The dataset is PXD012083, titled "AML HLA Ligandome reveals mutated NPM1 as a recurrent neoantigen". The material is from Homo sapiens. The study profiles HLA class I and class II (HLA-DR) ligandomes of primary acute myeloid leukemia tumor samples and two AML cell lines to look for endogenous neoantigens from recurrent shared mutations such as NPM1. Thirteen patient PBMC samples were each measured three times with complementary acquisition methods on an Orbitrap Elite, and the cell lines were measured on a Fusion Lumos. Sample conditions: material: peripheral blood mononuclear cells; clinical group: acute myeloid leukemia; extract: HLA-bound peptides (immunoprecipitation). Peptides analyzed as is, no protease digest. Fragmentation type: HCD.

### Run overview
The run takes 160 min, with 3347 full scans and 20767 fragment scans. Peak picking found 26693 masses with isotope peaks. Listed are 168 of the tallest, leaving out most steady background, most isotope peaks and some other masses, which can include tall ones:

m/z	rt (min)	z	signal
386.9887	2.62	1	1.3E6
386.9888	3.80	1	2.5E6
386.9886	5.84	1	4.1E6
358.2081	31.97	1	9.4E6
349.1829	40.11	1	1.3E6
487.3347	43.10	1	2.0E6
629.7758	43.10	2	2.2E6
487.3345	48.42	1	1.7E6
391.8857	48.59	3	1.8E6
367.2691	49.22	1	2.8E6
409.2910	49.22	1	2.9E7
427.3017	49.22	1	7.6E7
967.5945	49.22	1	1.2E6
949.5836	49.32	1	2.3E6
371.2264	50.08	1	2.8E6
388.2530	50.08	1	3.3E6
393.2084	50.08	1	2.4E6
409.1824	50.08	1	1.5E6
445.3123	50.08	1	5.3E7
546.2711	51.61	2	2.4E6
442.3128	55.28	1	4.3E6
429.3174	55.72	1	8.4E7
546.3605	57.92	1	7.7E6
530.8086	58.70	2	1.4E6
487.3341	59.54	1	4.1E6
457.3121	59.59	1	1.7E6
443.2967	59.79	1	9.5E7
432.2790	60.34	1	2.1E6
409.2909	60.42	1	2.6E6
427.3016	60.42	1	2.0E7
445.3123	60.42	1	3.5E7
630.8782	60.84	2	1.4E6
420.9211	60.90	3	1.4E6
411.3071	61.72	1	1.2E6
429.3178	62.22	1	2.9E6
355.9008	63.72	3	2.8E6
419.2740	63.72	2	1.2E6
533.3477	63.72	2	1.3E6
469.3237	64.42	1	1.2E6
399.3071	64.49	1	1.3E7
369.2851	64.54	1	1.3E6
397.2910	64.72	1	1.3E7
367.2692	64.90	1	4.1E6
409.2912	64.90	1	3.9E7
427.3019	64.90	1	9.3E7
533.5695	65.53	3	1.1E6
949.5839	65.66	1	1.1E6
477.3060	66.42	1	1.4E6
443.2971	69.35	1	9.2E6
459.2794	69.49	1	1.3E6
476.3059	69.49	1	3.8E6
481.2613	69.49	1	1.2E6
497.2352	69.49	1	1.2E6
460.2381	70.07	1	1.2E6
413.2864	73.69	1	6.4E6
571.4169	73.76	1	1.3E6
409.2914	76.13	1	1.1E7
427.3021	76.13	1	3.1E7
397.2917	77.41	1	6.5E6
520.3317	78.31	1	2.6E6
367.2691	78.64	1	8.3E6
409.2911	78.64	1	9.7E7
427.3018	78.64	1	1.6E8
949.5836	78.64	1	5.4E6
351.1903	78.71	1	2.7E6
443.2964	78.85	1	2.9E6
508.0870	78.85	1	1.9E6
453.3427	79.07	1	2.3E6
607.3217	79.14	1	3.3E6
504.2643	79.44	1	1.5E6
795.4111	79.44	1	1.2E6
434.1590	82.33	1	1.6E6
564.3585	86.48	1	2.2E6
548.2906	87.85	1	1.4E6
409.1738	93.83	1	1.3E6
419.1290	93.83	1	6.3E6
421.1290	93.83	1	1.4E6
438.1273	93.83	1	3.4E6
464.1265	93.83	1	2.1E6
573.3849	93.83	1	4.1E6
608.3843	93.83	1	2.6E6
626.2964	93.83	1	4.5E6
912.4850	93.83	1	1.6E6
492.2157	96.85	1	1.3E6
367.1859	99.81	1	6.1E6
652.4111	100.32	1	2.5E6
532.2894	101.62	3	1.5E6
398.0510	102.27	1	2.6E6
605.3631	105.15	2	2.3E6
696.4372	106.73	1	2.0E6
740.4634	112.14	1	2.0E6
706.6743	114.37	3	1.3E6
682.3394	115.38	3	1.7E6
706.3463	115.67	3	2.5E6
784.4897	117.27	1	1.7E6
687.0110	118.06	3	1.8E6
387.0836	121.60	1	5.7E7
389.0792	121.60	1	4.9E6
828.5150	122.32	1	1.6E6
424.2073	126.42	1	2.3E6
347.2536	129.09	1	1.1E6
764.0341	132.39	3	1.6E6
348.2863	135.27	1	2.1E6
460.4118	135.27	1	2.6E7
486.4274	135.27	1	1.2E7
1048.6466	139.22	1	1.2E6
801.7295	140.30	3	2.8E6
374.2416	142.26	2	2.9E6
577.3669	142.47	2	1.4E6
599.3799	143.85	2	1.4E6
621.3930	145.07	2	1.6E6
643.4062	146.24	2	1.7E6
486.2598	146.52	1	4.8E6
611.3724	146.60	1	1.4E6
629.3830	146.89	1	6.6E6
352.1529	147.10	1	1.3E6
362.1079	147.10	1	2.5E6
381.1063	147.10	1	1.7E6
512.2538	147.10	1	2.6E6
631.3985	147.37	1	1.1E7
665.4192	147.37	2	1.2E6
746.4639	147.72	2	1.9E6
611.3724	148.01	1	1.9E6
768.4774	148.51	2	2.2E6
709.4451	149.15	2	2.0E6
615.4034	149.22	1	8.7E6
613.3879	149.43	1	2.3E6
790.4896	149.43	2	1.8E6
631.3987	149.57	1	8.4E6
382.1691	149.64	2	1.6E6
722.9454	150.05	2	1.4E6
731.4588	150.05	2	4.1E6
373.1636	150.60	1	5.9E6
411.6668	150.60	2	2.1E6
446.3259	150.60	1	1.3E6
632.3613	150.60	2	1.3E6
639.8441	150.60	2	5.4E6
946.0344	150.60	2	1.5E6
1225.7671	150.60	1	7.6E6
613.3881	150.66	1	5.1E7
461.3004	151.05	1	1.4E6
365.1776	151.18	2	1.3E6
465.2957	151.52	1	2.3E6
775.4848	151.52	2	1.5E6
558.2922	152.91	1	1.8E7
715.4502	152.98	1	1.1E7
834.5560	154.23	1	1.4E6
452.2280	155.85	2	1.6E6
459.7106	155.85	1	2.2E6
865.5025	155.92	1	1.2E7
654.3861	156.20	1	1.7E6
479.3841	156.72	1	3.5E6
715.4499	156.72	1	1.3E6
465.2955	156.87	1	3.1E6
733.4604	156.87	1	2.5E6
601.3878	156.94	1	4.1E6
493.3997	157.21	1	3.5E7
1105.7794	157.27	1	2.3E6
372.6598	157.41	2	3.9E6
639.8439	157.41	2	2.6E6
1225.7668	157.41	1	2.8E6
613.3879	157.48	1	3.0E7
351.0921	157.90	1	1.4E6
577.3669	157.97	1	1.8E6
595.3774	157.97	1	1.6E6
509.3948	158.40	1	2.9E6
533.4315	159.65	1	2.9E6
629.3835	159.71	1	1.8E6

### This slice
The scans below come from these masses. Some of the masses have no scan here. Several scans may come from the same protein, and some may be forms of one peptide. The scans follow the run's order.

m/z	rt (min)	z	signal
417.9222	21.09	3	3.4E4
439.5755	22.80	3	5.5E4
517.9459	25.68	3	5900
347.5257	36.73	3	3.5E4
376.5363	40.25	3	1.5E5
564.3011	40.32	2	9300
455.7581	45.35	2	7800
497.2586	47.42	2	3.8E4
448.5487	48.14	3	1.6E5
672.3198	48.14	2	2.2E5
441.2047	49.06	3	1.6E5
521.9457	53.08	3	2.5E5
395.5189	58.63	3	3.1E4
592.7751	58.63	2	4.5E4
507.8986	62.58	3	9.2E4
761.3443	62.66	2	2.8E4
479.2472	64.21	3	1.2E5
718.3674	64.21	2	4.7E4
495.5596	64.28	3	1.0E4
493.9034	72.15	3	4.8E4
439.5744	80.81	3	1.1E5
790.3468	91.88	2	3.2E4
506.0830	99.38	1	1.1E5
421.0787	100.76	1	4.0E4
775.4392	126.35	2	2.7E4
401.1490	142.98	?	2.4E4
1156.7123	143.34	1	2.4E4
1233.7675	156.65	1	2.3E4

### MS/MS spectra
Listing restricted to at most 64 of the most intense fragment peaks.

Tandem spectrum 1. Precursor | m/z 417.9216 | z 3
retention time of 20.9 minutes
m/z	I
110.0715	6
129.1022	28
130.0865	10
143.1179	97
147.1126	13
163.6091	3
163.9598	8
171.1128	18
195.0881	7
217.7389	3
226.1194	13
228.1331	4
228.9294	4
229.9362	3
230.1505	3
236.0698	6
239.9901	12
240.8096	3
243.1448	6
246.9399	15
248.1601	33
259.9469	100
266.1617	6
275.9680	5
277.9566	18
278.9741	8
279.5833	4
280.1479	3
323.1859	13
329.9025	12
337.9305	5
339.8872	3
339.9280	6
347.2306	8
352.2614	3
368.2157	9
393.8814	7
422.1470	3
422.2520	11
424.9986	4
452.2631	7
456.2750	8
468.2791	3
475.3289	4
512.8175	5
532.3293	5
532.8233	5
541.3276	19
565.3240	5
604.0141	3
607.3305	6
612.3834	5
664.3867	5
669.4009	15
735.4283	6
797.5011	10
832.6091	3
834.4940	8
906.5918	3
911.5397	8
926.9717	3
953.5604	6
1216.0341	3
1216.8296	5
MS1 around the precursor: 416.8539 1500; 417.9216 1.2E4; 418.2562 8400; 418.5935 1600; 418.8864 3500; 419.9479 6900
Best hit: AVGLNKGHKVTK, 0.99
Protein: Large ribosomal subunit protein eL36 (RPL36, Q9Y3U8)
Fragment annotation: 147.1126 = y1, 248.1601 = y2, 347.2306 = y3, 475.3289 = y4, 612.3834 = y5, 669.4009 = y6, 797.5011 = y7, 911.5397 = y8, 456.2750 = y8++, 512.8175 = y9++, 541.3276 = y10++, 171.1128 = b2, 228.1331 = b3, 129.1022 = y1-H2O, 130.0865 = y1-NH3, 230.1505 = y2-H2O, 532.3293 = y10-H2O++, 143.1179 = a2, 195.0881 = int GH, 243.1448 = int NK, 266.1617 = int HK, 422.2520 = int GHKV, 110.0715 = immonium H

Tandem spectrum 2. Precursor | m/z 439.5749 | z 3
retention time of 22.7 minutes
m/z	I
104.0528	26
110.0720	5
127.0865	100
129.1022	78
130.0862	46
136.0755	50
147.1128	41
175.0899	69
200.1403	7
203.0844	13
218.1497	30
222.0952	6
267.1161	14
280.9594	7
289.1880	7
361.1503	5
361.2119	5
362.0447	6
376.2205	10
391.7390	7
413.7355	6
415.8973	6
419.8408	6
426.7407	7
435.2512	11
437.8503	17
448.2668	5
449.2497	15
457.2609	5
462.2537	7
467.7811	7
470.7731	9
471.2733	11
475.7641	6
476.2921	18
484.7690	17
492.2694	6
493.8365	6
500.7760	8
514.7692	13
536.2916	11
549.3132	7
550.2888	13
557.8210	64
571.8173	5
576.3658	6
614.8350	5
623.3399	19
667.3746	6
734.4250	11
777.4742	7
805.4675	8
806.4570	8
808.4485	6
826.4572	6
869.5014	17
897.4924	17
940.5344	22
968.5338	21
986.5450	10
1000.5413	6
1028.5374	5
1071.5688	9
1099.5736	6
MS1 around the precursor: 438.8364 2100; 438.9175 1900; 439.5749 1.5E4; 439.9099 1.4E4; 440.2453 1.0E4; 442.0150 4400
Best hit: AMYKRKYSAAK, 0.99
Protein: Large ribosomal subunit protein eL6 (RPL6, Q02878)
Fragment annotation: 147.1128 = y1, 218.1497 = y2, 289.1880 = y3, 376.2205 = y4, 667.3746 = y6, 476.2921 = y8++, 557.8210 = y9++, 623.3399 = y10++, 415.8973 = y10+++, 203.0844 = b2, 1028.5374 = b8, 514.7692 = b8++, 1099.5736 = b9, 550.2888 = b9++, 129.1022 = y1-H2O, 130.0862 = y1-NH3, 200.1403 = y2-H2O, 805.4675 = y7-H2O, 806.4570 = y7-NH3, 467.7811 = y8-NH3++, 549.3132 = y9-NH3++, 614.8350 = y10-NH3++, 462.2537 = b7-H2O++, 175.0899 = a2, 1000.5413 = a8, 1071.5688 = a9, 448.2668 = int YKR, 104.0528 = immonium M, 136.0755 = immonium Y

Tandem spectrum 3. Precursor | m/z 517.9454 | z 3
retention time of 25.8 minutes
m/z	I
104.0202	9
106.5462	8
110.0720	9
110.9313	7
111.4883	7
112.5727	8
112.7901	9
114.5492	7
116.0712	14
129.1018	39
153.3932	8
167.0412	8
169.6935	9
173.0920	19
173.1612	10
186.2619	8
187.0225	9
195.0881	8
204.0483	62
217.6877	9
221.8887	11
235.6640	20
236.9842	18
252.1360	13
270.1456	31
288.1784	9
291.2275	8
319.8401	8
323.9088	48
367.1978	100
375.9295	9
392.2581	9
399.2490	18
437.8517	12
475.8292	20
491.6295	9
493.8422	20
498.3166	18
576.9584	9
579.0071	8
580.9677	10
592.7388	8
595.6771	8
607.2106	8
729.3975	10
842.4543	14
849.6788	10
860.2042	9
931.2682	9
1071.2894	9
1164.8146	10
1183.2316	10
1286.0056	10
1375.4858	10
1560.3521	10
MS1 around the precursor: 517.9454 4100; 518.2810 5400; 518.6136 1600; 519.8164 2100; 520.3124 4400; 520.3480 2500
Best hit: RNKVSQEQSKPPGP, 0.99
Protein: Myeloid cell nuclear differentiation antigen (MNDA, P41218)
Fragment annotation: 116.0712 = y1, 173.0920 = y2, 270.1456 = y3, 367.1978 = y4, 399.2490 = b3, 498.3166 = b4, 842.4543 = b7, 252.1360 = y3-H2O

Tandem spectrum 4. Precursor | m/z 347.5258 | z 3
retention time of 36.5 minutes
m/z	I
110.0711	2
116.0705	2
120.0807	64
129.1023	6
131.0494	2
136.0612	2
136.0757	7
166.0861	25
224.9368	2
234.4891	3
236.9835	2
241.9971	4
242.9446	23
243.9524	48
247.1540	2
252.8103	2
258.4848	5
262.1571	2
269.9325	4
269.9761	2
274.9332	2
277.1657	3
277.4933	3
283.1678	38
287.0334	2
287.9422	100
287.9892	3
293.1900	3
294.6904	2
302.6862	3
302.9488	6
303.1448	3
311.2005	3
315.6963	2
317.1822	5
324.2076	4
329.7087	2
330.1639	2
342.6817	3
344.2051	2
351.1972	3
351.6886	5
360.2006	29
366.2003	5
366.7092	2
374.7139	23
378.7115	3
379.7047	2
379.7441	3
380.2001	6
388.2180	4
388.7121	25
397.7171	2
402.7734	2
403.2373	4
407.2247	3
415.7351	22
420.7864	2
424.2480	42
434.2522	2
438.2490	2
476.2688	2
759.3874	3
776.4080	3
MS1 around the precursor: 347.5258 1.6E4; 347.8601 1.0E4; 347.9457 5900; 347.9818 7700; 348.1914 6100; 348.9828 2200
Best hit: YRRKDGVF, 0.98
Protein: Large ribosomal subunit protein uL14 (RPL23, P62829)
Fragment annotation: 166.0861 = y1, 476.2688 = b3, 302.6862 = b4++, 360.2006 = b5++, 776.4080 = b6, 388.7121 = b6++, 438.2490 = b7++, 303.1448 = b2-NH3, 351.1972 = b5-H2O++, 351.6886 = b5-NH3++, 759.3874 = b6-NH3, 379.7047 = b6-H2O++, 380.2001 = b6-NH3++, 120.0807 = immonium F, 136.0757 = immonium Y

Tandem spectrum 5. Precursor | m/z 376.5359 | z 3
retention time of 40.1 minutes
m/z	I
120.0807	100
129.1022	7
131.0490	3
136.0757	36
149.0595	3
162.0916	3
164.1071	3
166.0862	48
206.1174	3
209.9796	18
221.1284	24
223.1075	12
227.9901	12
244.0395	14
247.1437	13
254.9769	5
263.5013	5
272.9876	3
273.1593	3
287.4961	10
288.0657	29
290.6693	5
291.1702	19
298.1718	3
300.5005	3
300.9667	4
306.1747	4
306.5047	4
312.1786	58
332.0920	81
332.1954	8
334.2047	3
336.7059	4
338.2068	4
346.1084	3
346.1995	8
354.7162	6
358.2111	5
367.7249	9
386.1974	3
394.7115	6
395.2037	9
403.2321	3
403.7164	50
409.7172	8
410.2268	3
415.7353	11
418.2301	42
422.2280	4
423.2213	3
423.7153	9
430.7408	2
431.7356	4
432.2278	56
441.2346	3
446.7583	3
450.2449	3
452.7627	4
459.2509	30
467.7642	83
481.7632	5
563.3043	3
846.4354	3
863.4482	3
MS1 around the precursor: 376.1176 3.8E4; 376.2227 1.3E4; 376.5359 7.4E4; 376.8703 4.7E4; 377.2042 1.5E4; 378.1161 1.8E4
Relative to scan 4, this peptide measures about 87.03 Da heavier. The peaks in common include scan 4's y1. Moved by the same mass, divided by the ion's charge: scan 4's b3 to 563.3043 (b4 here), b4++ to 346.1995 (b5++ here), b5++ to 403.7164 (b6++ here), b6 to 863.4482 (b7 here), b6++ to 432.2278 (b7++ here).
Best hit: SYRRKDGVF, 0.99
Protein: Large ribosomal subunit protein uL14 (RPL23, P62829)
Fragment annotation: 166.0862 = y1, 563.3043 = b4, 346.1995 = b5++, 403.7164 = b6++, 863.4482 = b7, 432.2278 = b7++, 481.7632 = b8++, 247.1437 = y2-H2O, 430.7408 = y7-NH3++, 394.7115 = b6-H2O++, 395.2037 = b6-NH3++, 423.2213 = b7-H2O++, 423.7153 = b7-NH3++, 223.1075 = a2, 120.0807 = immonium F, 136.0757 = immonium Y

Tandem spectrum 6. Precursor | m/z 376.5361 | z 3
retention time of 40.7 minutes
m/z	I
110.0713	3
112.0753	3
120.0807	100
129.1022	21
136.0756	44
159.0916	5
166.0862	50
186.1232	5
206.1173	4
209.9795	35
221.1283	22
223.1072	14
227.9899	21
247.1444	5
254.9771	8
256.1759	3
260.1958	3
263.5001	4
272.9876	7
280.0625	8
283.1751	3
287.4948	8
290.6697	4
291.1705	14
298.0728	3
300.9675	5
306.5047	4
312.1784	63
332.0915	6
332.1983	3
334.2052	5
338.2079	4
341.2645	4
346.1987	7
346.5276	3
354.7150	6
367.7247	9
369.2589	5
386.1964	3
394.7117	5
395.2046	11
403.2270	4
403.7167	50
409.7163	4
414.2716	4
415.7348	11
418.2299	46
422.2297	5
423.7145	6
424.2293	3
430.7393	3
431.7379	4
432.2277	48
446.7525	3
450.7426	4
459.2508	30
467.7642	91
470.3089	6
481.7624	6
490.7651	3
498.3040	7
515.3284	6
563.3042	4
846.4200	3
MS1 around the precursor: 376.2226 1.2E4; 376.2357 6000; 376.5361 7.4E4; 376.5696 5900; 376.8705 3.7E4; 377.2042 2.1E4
The same precursor as scan 5. Recurring here: scan 5's b4, b6++, b7++, b8++ and y1.
Best hit: SYRRKDGVF, 0.99
Protein: Large ribosomal subunit protein uL14 (RPL23, P62829)
Fragment annotation: 166.0862 = y1, 563.3042 = b4, 403.7167 = b6++, 432.2277 = b7++, 481.7624 = b8++, 247.1444 = y2-H2O, 430.7393 = y7-NH3++, 394.7117 = b6-H2O++, 395.2046 = b6-NH3++, 846.4200 = b7-NH3, 423.7145 = b7-NH3++, 223.1072 = a2, 120.0807 = immonium F, 136.0756 = immonium Y

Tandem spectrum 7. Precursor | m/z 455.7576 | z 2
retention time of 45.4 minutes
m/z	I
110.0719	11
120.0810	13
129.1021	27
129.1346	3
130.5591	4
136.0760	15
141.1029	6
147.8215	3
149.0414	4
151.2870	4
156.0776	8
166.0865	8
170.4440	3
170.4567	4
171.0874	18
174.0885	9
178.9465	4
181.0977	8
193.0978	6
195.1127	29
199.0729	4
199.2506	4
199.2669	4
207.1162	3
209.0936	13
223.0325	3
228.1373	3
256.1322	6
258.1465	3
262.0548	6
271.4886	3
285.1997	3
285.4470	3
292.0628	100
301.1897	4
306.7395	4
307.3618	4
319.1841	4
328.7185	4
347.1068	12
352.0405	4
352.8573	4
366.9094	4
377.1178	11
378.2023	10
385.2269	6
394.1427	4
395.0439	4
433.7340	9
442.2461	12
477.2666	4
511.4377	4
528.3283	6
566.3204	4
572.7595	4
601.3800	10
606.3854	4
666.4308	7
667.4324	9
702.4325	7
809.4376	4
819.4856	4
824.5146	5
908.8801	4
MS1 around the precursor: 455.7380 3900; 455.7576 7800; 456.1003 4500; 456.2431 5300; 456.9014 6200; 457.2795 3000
Best hit: unassigned

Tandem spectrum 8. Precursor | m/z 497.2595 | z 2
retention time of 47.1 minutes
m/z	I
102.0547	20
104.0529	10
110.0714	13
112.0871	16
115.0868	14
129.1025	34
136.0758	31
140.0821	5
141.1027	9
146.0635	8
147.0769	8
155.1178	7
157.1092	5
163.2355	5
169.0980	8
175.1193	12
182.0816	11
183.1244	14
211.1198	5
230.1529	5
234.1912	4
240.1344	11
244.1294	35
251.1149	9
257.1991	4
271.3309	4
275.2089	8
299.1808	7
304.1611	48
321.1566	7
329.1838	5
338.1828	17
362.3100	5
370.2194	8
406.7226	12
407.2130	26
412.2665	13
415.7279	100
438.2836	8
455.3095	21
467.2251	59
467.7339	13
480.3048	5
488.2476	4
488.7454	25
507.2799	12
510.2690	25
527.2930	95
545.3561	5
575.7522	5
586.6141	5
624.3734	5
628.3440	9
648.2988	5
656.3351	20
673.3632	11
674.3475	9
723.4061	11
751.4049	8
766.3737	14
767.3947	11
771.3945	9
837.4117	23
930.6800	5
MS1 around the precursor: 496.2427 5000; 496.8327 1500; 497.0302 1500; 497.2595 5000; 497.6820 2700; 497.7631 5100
Best hit: RAALDERY, 0.99
Protein: Scaffold attachment factor B1 (SAFB, Q15424)
Fragment annotation: 182.0816 = y1, 338.1828 = y2, 467.2251 = y3, 766.3737 = y6, 837.4117 = y7, 299.1808 = b3, 412.2665 = b4, 527.2930 = b5, 656.3351 = b6, 406.7226 = b7++, 321.1566 = y2-NH3, 211.1198 = b2-NH3, 510.2690 = b5-NH3, 628.3440 = a6, 488.7454 = precursor-NH3++, 102.0547 = immonium E, 112.0871 = immonium R-NH3, 136.0758 = immonium Y

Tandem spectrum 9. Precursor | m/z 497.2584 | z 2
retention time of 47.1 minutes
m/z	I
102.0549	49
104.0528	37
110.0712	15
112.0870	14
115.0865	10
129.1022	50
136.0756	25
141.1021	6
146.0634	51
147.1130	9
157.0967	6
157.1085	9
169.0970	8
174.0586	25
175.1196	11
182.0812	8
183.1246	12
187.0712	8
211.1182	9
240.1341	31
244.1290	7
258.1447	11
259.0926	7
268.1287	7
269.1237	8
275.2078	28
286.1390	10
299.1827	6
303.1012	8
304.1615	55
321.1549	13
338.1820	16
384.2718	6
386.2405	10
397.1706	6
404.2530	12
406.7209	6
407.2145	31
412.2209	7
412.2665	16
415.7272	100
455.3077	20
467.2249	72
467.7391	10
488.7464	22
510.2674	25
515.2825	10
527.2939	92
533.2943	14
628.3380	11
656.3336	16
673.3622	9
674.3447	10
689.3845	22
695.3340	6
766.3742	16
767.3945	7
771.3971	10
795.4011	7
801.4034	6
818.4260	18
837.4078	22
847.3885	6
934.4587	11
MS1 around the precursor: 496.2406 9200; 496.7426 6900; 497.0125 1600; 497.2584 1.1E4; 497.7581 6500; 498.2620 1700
The same precursor as scan 8 and at about the same time. Shared peaks include that scan's b5, b6, b7++, y1, y2, y3, y6 and y7.
Best hit: RAALDERY, 0.99
Protein: Scaffold attachment factor B1 (SAFB, Q15424)
Fragment annotation: 182.0812 = y1, 338.1820 = y2, 467.2249 = y3, 695.3340 = y5, 766.3742 = y6, 837.4078 = y7, 299.1827 = b3, 412.2665 = b4, 527.2939 = b5, 656.3336 = b6, 406.7209 = b7++, 321.1549 = y2-NH3, 211.1182 = b2-NH3, 510.2674 = b5-NH3, 384.2718 = a4, 628.3380 = a6, 488.7464 = precursor-NH3++, 102.0549 = immonium E, 112.0870 = immonium R-NH3, 136.0756 = immonium Y

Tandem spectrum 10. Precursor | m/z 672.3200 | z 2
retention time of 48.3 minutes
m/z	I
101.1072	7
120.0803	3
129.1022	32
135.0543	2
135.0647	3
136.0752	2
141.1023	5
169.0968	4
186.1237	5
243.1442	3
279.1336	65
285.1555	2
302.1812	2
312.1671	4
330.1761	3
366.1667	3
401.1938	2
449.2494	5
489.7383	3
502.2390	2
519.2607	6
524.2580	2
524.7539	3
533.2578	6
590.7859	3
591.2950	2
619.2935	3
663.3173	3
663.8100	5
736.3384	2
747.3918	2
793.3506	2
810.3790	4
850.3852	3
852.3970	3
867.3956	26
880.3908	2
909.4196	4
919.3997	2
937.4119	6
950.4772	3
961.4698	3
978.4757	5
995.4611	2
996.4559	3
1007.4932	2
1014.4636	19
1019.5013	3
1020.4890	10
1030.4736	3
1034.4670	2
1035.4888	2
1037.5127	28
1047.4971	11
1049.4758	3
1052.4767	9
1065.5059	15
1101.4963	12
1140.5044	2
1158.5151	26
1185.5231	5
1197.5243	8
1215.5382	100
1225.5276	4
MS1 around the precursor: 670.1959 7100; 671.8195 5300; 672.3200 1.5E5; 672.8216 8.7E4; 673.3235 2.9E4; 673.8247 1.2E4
Best hit: KGGSFGGRSSGSPY, 0.99
Protein: Heterogeneous nuclear ribonucleoprotein A3 (HNRNPA3, P51991)
Fragment annotation: 279.1336 = y2, 366.1667 = y3, 810.3790 = y8, 867.3956 = y9, 1014.4636 = y10, 1101.4963 = y11, 1158.5151 = y12, 1215.5382 = y13, 186.1237 = b2, 243.1442 = b3, 330.1761 = b4, 747.3918 = b8, 978.4757 = b11, 489.7383 = b11++, 1065.5059 = b12, 533.2578 = b12++, 793.3506 = y8-NH3, 996.4559 = y10-H2O, 1140.5044 = y12-H2O, 1197.5243 = y13-H2O, 169.0968 = b2-NH3, 312.1671 = b4-H2O, 1047.4971 = b12-H2O, 101.1072 = a1, 302.1812 = a4, 950.4772 = a11, 1037.5127 = a12, 663.3173 = precursor-H2O++, 663.8100 = precursor-NH3++, 120.0803 = immonium F, 136.0752 = immonium Y

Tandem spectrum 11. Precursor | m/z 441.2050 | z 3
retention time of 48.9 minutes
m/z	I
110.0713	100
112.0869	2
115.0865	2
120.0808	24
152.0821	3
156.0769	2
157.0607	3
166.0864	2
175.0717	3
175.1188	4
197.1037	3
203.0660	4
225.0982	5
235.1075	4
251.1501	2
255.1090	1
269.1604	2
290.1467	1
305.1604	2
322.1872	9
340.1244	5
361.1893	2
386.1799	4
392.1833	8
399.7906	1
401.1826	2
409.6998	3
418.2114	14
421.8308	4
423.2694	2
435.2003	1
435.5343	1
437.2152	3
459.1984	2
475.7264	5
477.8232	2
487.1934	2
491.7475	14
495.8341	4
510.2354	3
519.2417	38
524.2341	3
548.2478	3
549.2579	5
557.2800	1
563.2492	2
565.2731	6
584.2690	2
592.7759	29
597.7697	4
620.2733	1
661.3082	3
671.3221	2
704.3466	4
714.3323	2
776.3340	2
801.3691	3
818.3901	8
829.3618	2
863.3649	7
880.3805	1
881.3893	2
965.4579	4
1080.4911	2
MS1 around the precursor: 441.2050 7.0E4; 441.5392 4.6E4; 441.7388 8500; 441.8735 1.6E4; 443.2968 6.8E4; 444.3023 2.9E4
Best hit: HSDFNRQDRF, 0.99
Protein: Scaffold attachment factor B1 (SAFB, Q15424)
Fragment annotation: 166.0864 = y1, 322.1872 = y2, 437.2152 = y3, 565.2731 = y4, 361.1893 = y5++, 418.2114 = y6++, 491.7475 = y7++, 549.2579 = y8++, 592.7759 = y9++, 225.0982 = b2, 340.1244 = b3, 487.1934 = b4, 305.1604 = y2-NH3, 548.2478 = y4-NH3, 704.3466 = y5-NH3, 818.3901 = y6-NH3, 409.6998 = y6-NH3++, 965.4579 = y7-NH3, 1080.4911 = y8-NH3, 197.1037 = a2, 459.1984 = a4, 435.2003 = precursor-H2O+++, 435.5343 = precursor-NH3+++, 661.3082 = precursor++, 175.0717 = int SD-CO, 203.0660 = int SD, 110.0713 = immonium H, 112.0869 = immonium R-NH3, 120.0808 = immonium F

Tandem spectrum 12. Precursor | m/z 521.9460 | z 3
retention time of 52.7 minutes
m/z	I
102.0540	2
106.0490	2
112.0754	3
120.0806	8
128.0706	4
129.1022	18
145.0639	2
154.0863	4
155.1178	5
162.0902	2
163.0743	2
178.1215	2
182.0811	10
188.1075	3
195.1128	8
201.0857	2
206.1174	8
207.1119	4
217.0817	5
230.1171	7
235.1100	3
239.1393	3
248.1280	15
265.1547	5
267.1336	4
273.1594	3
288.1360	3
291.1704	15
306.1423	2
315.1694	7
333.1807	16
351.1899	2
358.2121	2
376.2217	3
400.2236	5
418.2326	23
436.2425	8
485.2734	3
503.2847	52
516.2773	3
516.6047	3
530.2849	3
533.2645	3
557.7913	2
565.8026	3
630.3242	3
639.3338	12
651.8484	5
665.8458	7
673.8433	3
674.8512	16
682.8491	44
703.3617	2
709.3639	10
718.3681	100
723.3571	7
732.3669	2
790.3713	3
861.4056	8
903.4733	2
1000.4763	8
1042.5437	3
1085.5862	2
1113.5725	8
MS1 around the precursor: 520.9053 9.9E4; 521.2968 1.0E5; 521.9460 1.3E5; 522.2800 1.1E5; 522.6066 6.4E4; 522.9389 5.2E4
Best hit: KASFLRAQERAAES, 0.99
Protein: Large ribosomal subunit protein uL18 (RPL5, P46777)
Fragment annotation: 106.0490 = y1, 533.2645 = y5, 267.1336 = y5++, 790.3713 = y7, 861.4056 = y8, 565.8026 = y10++, 639.3338 = y11++, 682.8491 = y12++, 718.3681 = y13++, 516.2773 = b9++, 217.0817 = y2-H2O, 1000.4763 = y9-NH3, 1113.5725 = y10-NH3, 630.3242 = y11-H2O++, 673.8433 = y12-H2O++, 709.3639 = y13-H2O++, 201.0857 = int AE, 288.1360 = int ASF-H2O, 306.1423 = int ASF, 102.0540 = immonium E, 120.0806 = immonium F

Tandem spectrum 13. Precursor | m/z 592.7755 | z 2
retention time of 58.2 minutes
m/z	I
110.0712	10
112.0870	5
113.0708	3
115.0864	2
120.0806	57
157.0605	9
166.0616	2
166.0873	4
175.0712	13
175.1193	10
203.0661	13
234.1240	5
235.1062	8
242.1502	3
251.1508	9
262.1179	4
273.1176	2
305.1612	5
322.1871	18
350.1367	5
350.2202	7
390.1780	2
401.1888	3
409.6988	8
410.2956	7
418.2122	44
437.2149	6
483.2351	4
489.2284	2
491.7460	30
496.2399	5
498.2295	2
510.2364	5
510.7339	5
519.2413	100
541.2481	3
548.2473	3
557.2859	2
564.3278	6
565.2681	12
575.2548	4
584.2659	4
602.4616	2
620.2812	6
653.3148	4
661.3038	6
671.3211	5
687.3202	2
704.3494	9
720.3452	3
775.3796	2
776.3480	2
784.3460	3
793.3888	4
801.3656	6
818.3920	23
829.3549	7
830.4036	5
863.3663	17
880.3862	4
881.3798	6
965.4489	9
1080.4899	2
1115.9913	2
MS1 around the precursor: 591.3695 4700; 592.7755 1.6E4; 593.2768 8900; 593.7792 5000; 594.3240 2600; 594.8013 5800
Against scan 11, the neutral mass is about 137.06 Da lighter. Recurring here: that scan's y1, y2, y3, y4, y6++ and y7++. Moved by the same mass: scan 11's b3 to 203.0661 (b2 here), b4 to 350.1367 (b3 here).
Best hit: SDFNRQDRF, 0.99
Protein: Scaffold attachment factor B1 (SAFB, Q15424)
Fragment annotation: 166.0873 = y1, 322.1871 = y2, 437.2149 = y3, 565.2681 = y4, 418.2122 = y6++, 491.7460 = y7++, 203.0661 = b2, 350.1367 = b3, 620.2812 = b5, 863.3663 = b7, 510.2364 = b8++, 305.1612 = y2-NH3, 548.2473 = y4-NH3, 704.3494 = y5-NH3, 818.3920 = y6-NH3, 409.6988 = y6-NH3++, 483.2351 = y7-NH3++, 1080.4899 = y8-NH3, 175.0712 = a2, 584.2659 = precursor-NH3++, 234.1240 = int FN-CO, 262.1179 = int FN, 112.0870 = immonium R-NH3, 120.0806 = immonium F, 510.7339 = b8++ isotope

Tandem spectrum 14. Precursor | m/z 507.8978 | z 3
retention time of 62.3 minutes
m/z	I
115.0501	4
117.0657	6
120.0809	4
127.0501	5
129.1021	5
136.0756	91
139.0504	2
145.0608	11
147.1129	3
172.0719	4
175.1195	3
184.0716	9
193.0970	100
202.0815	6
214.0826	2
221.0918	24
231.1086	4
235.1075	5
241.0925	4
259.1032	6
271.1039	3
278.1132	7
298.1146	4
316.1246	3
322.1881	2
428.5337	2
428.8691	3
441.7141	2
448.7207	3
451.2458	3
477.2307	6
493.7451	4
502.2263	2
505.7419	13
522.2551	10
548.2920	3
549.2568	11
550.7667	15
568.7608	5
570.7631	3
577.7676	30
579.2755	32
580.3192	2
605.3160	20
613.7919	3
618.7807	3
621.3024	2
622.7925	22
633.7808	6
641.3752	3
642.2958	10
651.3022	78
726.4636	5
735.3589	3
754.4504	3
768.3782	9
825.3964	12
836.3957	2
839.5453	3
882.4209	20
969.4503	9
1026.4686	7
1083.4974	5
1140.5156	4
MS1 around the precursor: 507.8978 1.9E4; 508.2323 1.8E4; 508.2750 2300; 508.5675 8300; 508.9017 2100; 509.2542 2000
Best hit: GYGSGGGSGGYGSRRF, 0.90
Protein: Heterogeneous nuclear ribonucleoprotein A3 (HNRNPA3, P51991)
Fragment annotation: 322.1881 = y2, 493.7451 = y9++, 522.2551 = y10++, 550.7667 = y11++, 579.2755 = y12++, 622.7925 = y13++, 651.3022 = y14++, 221.0918 = b2, 278.1132 = b3, 548.2920 = y4-NH3, 605.3160 = y5-NH3, 768.3782 = y6-NH3, 825.3964 = y7-NH3, 882.4209 = y8-NH3, 441.7141 = y8-NH3++, 969.4503 = y9-NH3, 1026.4686 = y10-NH3, 1083.4974 = y11-NH3, 1140.5156 = y12-NH3, 570.7631 = y12-NH3++, 613.7919 = y13-H2O++, 642.2958 = y14-H2O++, 193.0970 = a2, 502.2263 = precursor-NH3+++, 115.0501 = int GG, 117.0657 = int GS-CO, 127.0501 = int GS-H2O, 145.0608 = int GS, 172.0719 = int GGG, 184.0716 = int GSG-H2O, 202.0815 = int GSG, 259.1032 = int GSGG, 120.0809 = immonium F, 136.0756 = immonium Y

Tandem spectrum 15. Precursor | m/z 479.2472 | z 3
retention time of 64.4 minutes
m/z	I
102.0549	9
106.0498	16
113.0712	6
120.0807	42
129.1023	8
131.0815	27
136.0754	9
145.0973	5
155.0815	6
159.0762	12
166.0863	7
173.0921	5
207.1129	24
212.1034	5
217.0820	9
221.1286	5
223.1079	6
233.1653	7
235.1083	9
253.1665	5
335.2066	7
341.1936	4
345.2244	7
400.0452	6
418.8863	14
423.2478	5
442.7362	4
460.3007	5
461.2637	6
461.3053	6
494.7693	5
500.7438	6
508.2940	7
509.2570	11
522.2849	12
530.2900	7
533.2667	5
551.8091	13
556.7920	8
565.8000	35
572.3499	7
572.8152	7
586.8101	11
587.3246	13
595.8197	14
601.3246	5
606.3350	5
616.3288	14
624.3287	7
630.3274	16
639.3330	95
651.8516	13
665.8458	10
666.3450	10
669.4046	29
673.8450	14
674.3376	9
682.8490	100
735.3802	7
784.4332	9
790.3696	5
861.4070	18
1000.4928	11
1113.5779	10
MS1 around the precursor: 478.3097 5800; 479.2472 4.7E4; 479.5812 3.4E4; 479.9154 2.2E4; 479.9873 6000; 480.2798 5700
Against scan 12, this peptide measures about 128.10 Da lighter. The peaks in common include that scan's y1, y5, y7, y8, y11++ and y12++.
Best hit: ASFLRAQERAAES, 0.99
Protein: Large ribosomal subunit protein uL18 (RPL5, P46777)
Fragment annotation: 106.0498 = y1, 533.2667 = y5, 790.3696 = y7, 861.4070 = y8, 509.2570 = y9++, 639.3330 = y11++, 682.8490 = y12++, 159.0762 = b2, 530.2900 = b9++, 601.3246 = b11++, 665.8458 = b12++, 217.0820 = y2-H2O, 500.7438 = y9-NH3++, 630.3274 = y11-H2O++, 673.8450 = y12-H2O++, 674.3376 = y12-NH3++, 1113.5779 = b10-NH3, 131.0815 = a2, 207.1129 = int SF-CO, 235.1083 = int SF, 102.0549 = immonium E, 120.0807 = immonium F, 666.3450 = b12++ isotope

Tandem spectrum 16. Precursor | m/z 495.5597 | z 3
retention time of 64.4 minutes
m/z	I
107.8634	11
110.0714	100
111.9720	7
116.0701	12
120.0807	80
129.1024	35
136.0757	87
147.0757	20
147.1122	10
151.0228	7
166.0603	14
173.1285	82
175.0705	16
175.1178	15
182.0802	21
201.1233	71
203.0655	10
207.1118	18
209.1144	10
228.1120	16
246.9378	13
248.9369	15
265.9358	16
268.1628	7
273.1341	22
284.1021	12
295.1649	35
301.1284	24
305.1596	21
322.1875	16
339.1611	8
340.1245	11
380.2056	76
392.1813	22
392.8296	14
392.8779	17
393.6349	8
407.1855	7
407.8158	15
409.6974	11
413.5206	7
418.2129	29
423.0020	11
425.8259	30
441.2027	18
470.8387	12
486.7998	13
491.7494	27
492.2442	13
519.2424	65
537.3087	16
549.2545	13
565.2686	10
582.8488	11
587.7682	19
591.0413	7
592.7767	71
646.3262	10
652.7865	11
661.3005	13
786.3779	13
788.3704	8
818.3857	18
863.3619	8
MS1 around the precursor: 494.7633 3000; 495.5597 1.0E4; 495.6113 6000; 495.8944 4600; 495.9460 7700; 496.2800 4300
Relative to scan 11, the neutral mass is about 163.06 Da heavier. The peaks in common include scan 11's y2, y4, y6++, y7++, y8++ and y9++.
Best hit: YHSDFNRQDRF, 0.99
Protein: Scaffold attachment factor B1 (SAFB, Q15424)
Fragment annotation: 322.1875 = y2, 565.2686 = y4, 418.2129 = y6++, 491.7494 = y7++, 549.2545 = y8++, 592.7767 = y9++, 661.3005 = y10++, 441.2027 = y10+++, 301.1284 = b2, 305.1596 = y2-NH3, 818.3857 = y6-NH3, 409.6974 = y6-NH3++, 652.7865 = y10-NH3++, 273.1341 = a2, 340.1245 = int HSD, 110.0714 = immonium H, 120.0807 = immonium F, 136.0757 = immonium Y

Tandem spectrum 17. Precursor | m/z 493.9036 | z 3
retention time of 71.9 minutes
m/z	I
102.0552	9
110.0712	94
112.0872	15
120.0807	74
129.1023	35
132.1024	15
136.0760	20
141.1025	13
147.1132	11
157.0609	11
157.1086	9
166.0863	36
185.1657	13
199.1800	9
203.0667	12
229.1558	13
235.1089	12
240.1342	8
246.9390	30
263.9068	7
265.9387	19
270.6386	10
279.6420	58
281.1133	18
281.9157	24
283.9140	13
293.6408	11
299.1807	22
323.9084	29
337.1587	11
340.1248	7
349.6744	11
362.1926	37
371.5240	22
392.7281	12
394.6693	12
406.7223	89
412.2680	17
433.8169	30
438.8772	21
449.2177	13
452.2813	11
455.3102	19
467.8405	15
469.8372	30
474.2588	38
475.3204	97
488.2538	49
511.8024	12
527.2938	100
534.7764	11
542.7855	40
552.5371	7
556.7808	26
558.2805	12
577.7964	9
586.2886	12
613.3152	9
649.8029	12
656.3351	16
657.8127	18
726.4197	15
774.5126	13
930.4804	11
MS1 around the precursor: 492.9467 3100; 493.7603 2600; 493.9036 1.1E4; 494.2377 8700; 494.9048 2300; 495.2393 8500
Relative to scan 8, the neutral mass is about 486.18 Da heavier. Recurring here: that scan's b3, b4, b5, b6 and b7++.
Best hit: RAALDERYHSDF, 0.99
Protein: Scaffold attachment factor B1 (SAFB, Q15424)
Fragment annotation: 166.0863 = y1, 281.1133 = y2, 299.1807 = b3, 412.2680 = b4, 527.2938 = b5, 656.3351 = b6, 406.7223 = b7++, 488.2538 = b8++, 556.7808 = b9++, 657.8127 = b11++, 340.1248 = int HSD, 449.2177 = int ERY, 102.0552 = immonium E, 110.0712 = immonium H, 112.0872 = immonium R-NH3, 120.0807 = immonium F, 136.0760 = immonium Y

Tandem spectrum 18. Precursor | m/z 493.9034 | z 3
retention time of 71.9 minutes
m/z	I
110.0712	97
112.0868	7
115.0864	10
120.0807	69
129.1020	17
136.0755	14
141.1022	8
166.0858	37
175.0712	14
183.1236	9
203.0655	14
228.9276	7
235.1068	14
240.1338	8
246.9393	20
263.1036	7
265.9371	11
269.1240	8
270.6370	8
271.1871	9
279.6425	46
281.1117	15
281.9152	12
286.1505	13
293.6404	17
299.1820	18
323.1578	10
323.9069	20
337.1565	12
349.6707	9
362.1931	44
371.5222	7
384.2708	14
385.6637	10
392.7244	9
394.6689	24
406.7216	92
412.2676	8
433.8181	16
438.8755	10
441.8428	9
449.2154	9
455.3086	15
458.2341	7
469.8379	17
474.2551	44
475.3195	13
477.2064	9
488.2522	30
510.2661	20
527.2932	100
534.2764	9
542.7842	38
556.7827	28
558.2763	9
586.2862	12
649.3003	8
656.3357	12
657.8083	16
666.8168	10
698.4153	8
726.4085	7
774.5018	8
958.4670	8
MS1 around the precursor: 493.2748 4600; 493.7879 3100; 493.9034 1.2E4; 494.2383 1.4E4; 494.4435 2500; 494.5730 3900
Same precursor as scan 17 and at about the same time. The peaks in common include scan 17's b5, b6, b7++, b8++, b9++, b11++, y1 and y2.
Best hit: RAALDERYHSDF, 0.99
Protein: Scaffold attachment factor B1 (SAFB, Q15424)
Fragment annotation: 166.0858 = y1, 281.1117 = y2, 477.2064 = y7++, 299.1820 = b3, 412.2676 = b4, 527.2932 = b5, 656.3357 = b6, 406.7216 = b7++, 488.2522 = b8++, 556.7827 = b9++, 657.8083 = b11++, 263.1036 = y2-H2O, 510.2661 = b5-NH3, 958.4670 = b8-NH3, 649.3003 = b11-NH3++, 271.1871 = a3, 384.2708 = a4, 175.0712 = int SD-CO, 203.0655 = int SD, 286.1505 = int ER, 449.2154 = int ERY, 110.0712 = immonium H, 112.0868 = immonium R-NH3, 120.0807 = immonium F, 136.0755 = immonium Y

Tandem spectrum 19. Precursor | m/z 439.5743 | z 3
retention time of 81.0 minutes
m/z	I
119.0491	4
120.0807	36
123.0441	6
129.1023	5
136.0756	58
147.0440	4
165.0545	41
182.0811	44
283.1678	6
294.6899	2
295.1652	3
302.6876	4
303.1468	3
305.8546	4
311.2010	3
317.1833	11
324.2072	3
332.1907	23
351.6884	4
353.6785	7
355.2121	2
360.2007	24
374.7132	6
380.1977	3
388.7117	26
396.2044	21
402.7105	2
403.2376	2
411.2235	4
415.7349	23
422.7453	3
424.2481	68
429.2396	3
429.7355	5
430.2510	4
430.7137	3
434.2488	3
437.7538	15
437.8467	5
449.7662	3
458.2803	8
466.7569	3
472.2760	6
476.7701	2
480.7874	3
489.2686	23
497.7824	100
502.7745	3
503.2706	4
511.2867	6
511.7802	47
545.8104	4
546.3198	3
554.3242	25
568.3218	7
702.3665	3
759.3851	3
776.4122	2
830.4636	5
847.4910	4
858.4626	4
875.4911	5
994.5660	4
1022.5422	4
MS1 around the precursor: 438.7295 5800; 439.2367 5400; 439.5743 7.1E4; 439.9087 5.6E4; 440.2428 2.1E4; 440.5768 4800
Relative to scan 4, this peptide measures about 276.15 Da heavier. Recurring here: that scan's b4++, b5++, b6 and b6++.
Best hit: YRRKDGVFLY, 0.99
Protein: Large ribosomal subunit protein uL14 (RPL23, P62829)
Fragment annotation: 182.0811 = y1, 295.1652 = y2, 302.6876 = b4++, 360.2007 = b5++, 776.4122 = b6, 388.7117 = b6++, 875.4911 = b7, 511.7802 = b8++, 568.3218 = b9++, 303.1468 = b2-NH3, 702.3665 = b5-NH3, 351.6884 = b5-NH3++, 759.3851 = b6-NH3, 380.1977 = b6-NH3++, 858.4626 = b7-NH3, 429.2396 = b7-H2O++, 429.7355 = b7-NH3++, 502.7745 = b8-H2O++, 503.2706 = b8-NH3++, 847.4910 = a7, 120.0807 = immonium F, 136.0756 = immonium Y

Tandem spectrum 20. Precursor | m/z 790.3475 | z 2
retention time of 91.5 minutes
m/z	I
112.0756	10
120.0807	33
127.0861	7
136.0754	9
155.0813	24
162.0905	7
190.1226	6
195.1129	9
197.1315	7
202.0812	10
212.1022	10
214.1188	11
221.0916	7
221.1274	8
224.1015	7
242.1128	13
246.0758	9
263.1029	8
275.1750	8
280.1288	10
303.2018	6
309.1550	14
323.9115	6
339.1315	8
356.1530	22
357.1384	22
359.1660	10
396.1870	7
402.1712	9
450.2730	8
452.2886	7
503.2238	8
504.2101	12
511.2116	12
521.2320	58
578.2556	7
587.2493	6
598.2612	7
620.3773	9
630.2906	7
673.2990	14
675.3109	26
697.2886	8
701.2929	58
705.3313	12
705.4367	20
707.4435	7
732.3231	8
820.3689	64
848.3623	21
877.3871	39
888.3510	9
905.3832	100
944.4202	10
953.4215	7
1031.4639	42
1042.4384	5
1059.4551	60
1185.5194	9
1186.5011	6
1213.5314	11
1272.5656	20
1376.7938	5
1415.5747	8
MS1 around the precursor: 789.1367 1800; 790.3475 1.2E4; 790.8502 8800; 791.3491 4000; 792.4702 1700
Best hit: not identified

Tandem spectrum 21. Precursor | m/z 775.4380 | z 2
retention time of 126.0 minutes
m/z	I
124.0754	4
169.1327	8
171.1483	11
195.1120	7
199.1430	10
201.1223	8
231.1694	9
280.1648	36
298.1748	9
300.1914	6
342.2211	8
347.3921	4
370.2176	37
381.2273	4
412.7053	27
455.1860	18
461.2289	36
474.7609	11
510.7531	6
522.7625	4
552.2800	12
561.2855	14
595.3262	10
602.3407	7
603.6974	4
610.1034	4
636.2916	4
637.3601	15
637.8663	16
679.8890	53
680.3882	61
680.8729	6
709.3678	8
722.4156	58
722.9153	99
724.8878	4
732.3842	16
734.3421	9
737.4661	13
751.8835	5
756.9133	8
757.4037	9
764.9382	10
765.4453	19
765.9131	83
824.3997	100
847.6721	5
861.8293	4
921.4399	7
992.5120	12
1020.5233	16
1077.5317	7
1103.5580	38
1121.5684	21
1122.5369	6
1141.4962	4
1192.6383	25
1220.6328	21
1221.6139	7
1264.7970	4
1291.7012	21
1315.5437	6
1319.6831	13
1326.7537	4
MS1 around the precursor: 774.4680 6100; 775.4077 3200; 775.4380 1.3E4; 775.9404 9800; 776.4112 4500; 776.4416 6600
Best hit: RNVPQNDPVTVVVL, 0.99
Protein: Myeloid cell nuclear differentiation antigen (MNDA, P41218)
Fragment annotation: 231.1694 = y2, 370.2176 = b3, 595.3262 = b5, 709.3678 = b6, 824.3997 = b7, 412.7053 = b7++, 921.4399 = b8, 461.2289 = b8++, 1020.5233 = b9, 1121.5684 = b10, 561.2855 = b10++, 1220.6328 = b11, 1319.6831 = b12, 1103.5580 = b10-H2O, 552.2800 = b10-H2O++, 342.2211 = a3, 1192.6383 = a11, 1291.7012 = a12, 280.1648 = int PVT-H2O, 298.1748 = int PVT, 300.1914 = int VTV, 455.1860 = int PQND

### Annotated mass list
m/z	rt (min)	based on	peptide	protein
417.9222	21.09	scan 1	AVGLNKGHKVTK	RPL36
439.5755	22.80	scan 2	AMYKRKYSAAK	RPL6
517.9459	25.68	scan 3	RNKVSQEQSKPPGP	MNDA
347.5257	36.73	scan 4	YRRKDGVF	RPL23
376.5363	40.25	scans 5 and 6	SYRRKDGVF	RPL23
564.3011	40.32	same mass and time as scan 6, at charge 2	SYRRKDGVF	RPL23
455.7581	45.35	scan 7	unknown	-
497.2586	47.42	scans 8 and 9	RAALDERY	SAFB
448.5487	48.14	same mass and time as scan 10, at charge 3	KGGSFGGRSSGSPY	HNRNPA3
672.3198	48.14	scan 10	KGGSFGGRSSGSPY	HNRNPA3
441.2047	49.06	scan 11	HSDFNRQDRF	SAFB
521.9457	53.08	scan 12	KASFLRAQERAAES	RPL5
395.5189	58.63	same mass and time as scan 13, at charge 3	SDFNRQDRF	SAFB
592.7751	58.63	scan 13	SDFNRQDRF	SAFB
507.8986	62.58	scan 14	GYGSGGGSGGYGSRRF	HNRNPA3
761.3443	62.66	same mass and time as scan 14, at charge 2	GYGSGGGSGGYGSRRF	HNRNPA3
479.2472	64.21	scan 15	ASFLRAQERAAES	RPL5
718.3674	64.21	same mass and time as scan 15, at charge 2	ASFLRAQERAAES	RPL5
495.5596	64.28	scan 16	YHSDFNRQDRF	SAFB
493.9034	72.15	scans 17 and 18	RAALDERYHSDF	SAFB
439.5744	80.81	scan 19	YRRKDGVFLY	RPL23
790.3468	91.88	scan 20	unknown	-
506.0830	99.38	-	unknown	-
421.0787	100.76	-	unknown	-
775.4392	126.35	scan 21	RNVPQNDPVTVVVL	MNDA
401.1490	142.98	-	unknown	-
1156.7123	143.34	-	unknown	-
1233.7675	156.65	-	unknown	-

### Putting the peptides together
- Scans 3 and 21: 2 peptides of Myeloid cell nuclear differentiation antigen (MNDA, P41218). These scans cover residues 148-161 and 204-217 of its 407 residues.
- Scans 4, 5, 6 and 19: 3 peptides of Large ribosomal subunit protein uL14 (RPL23, P62829). These scans cover residues 87-97 of its 140 residues.
- Scans 8, 9, 11, 13, 16, 17 and 18: 5 peptides of Scaffold attachment factor B1 (SAFB, Q15424). These scans cover residues 729-746 of its 915 residues.
- Scans 10 and 14: 2 peptides of Heterogeneous nuclear ribonucleoprotein A3 (HNRNPA3, P51991). These scans cover residues 347-360 and 363-378 of its 378 residues.
- Scans 12 and 15: 2 peptides of Large ribosomal subunit protein uL18 (RPL5, P46777). These scans cover residues 284-297 of its 297 residues.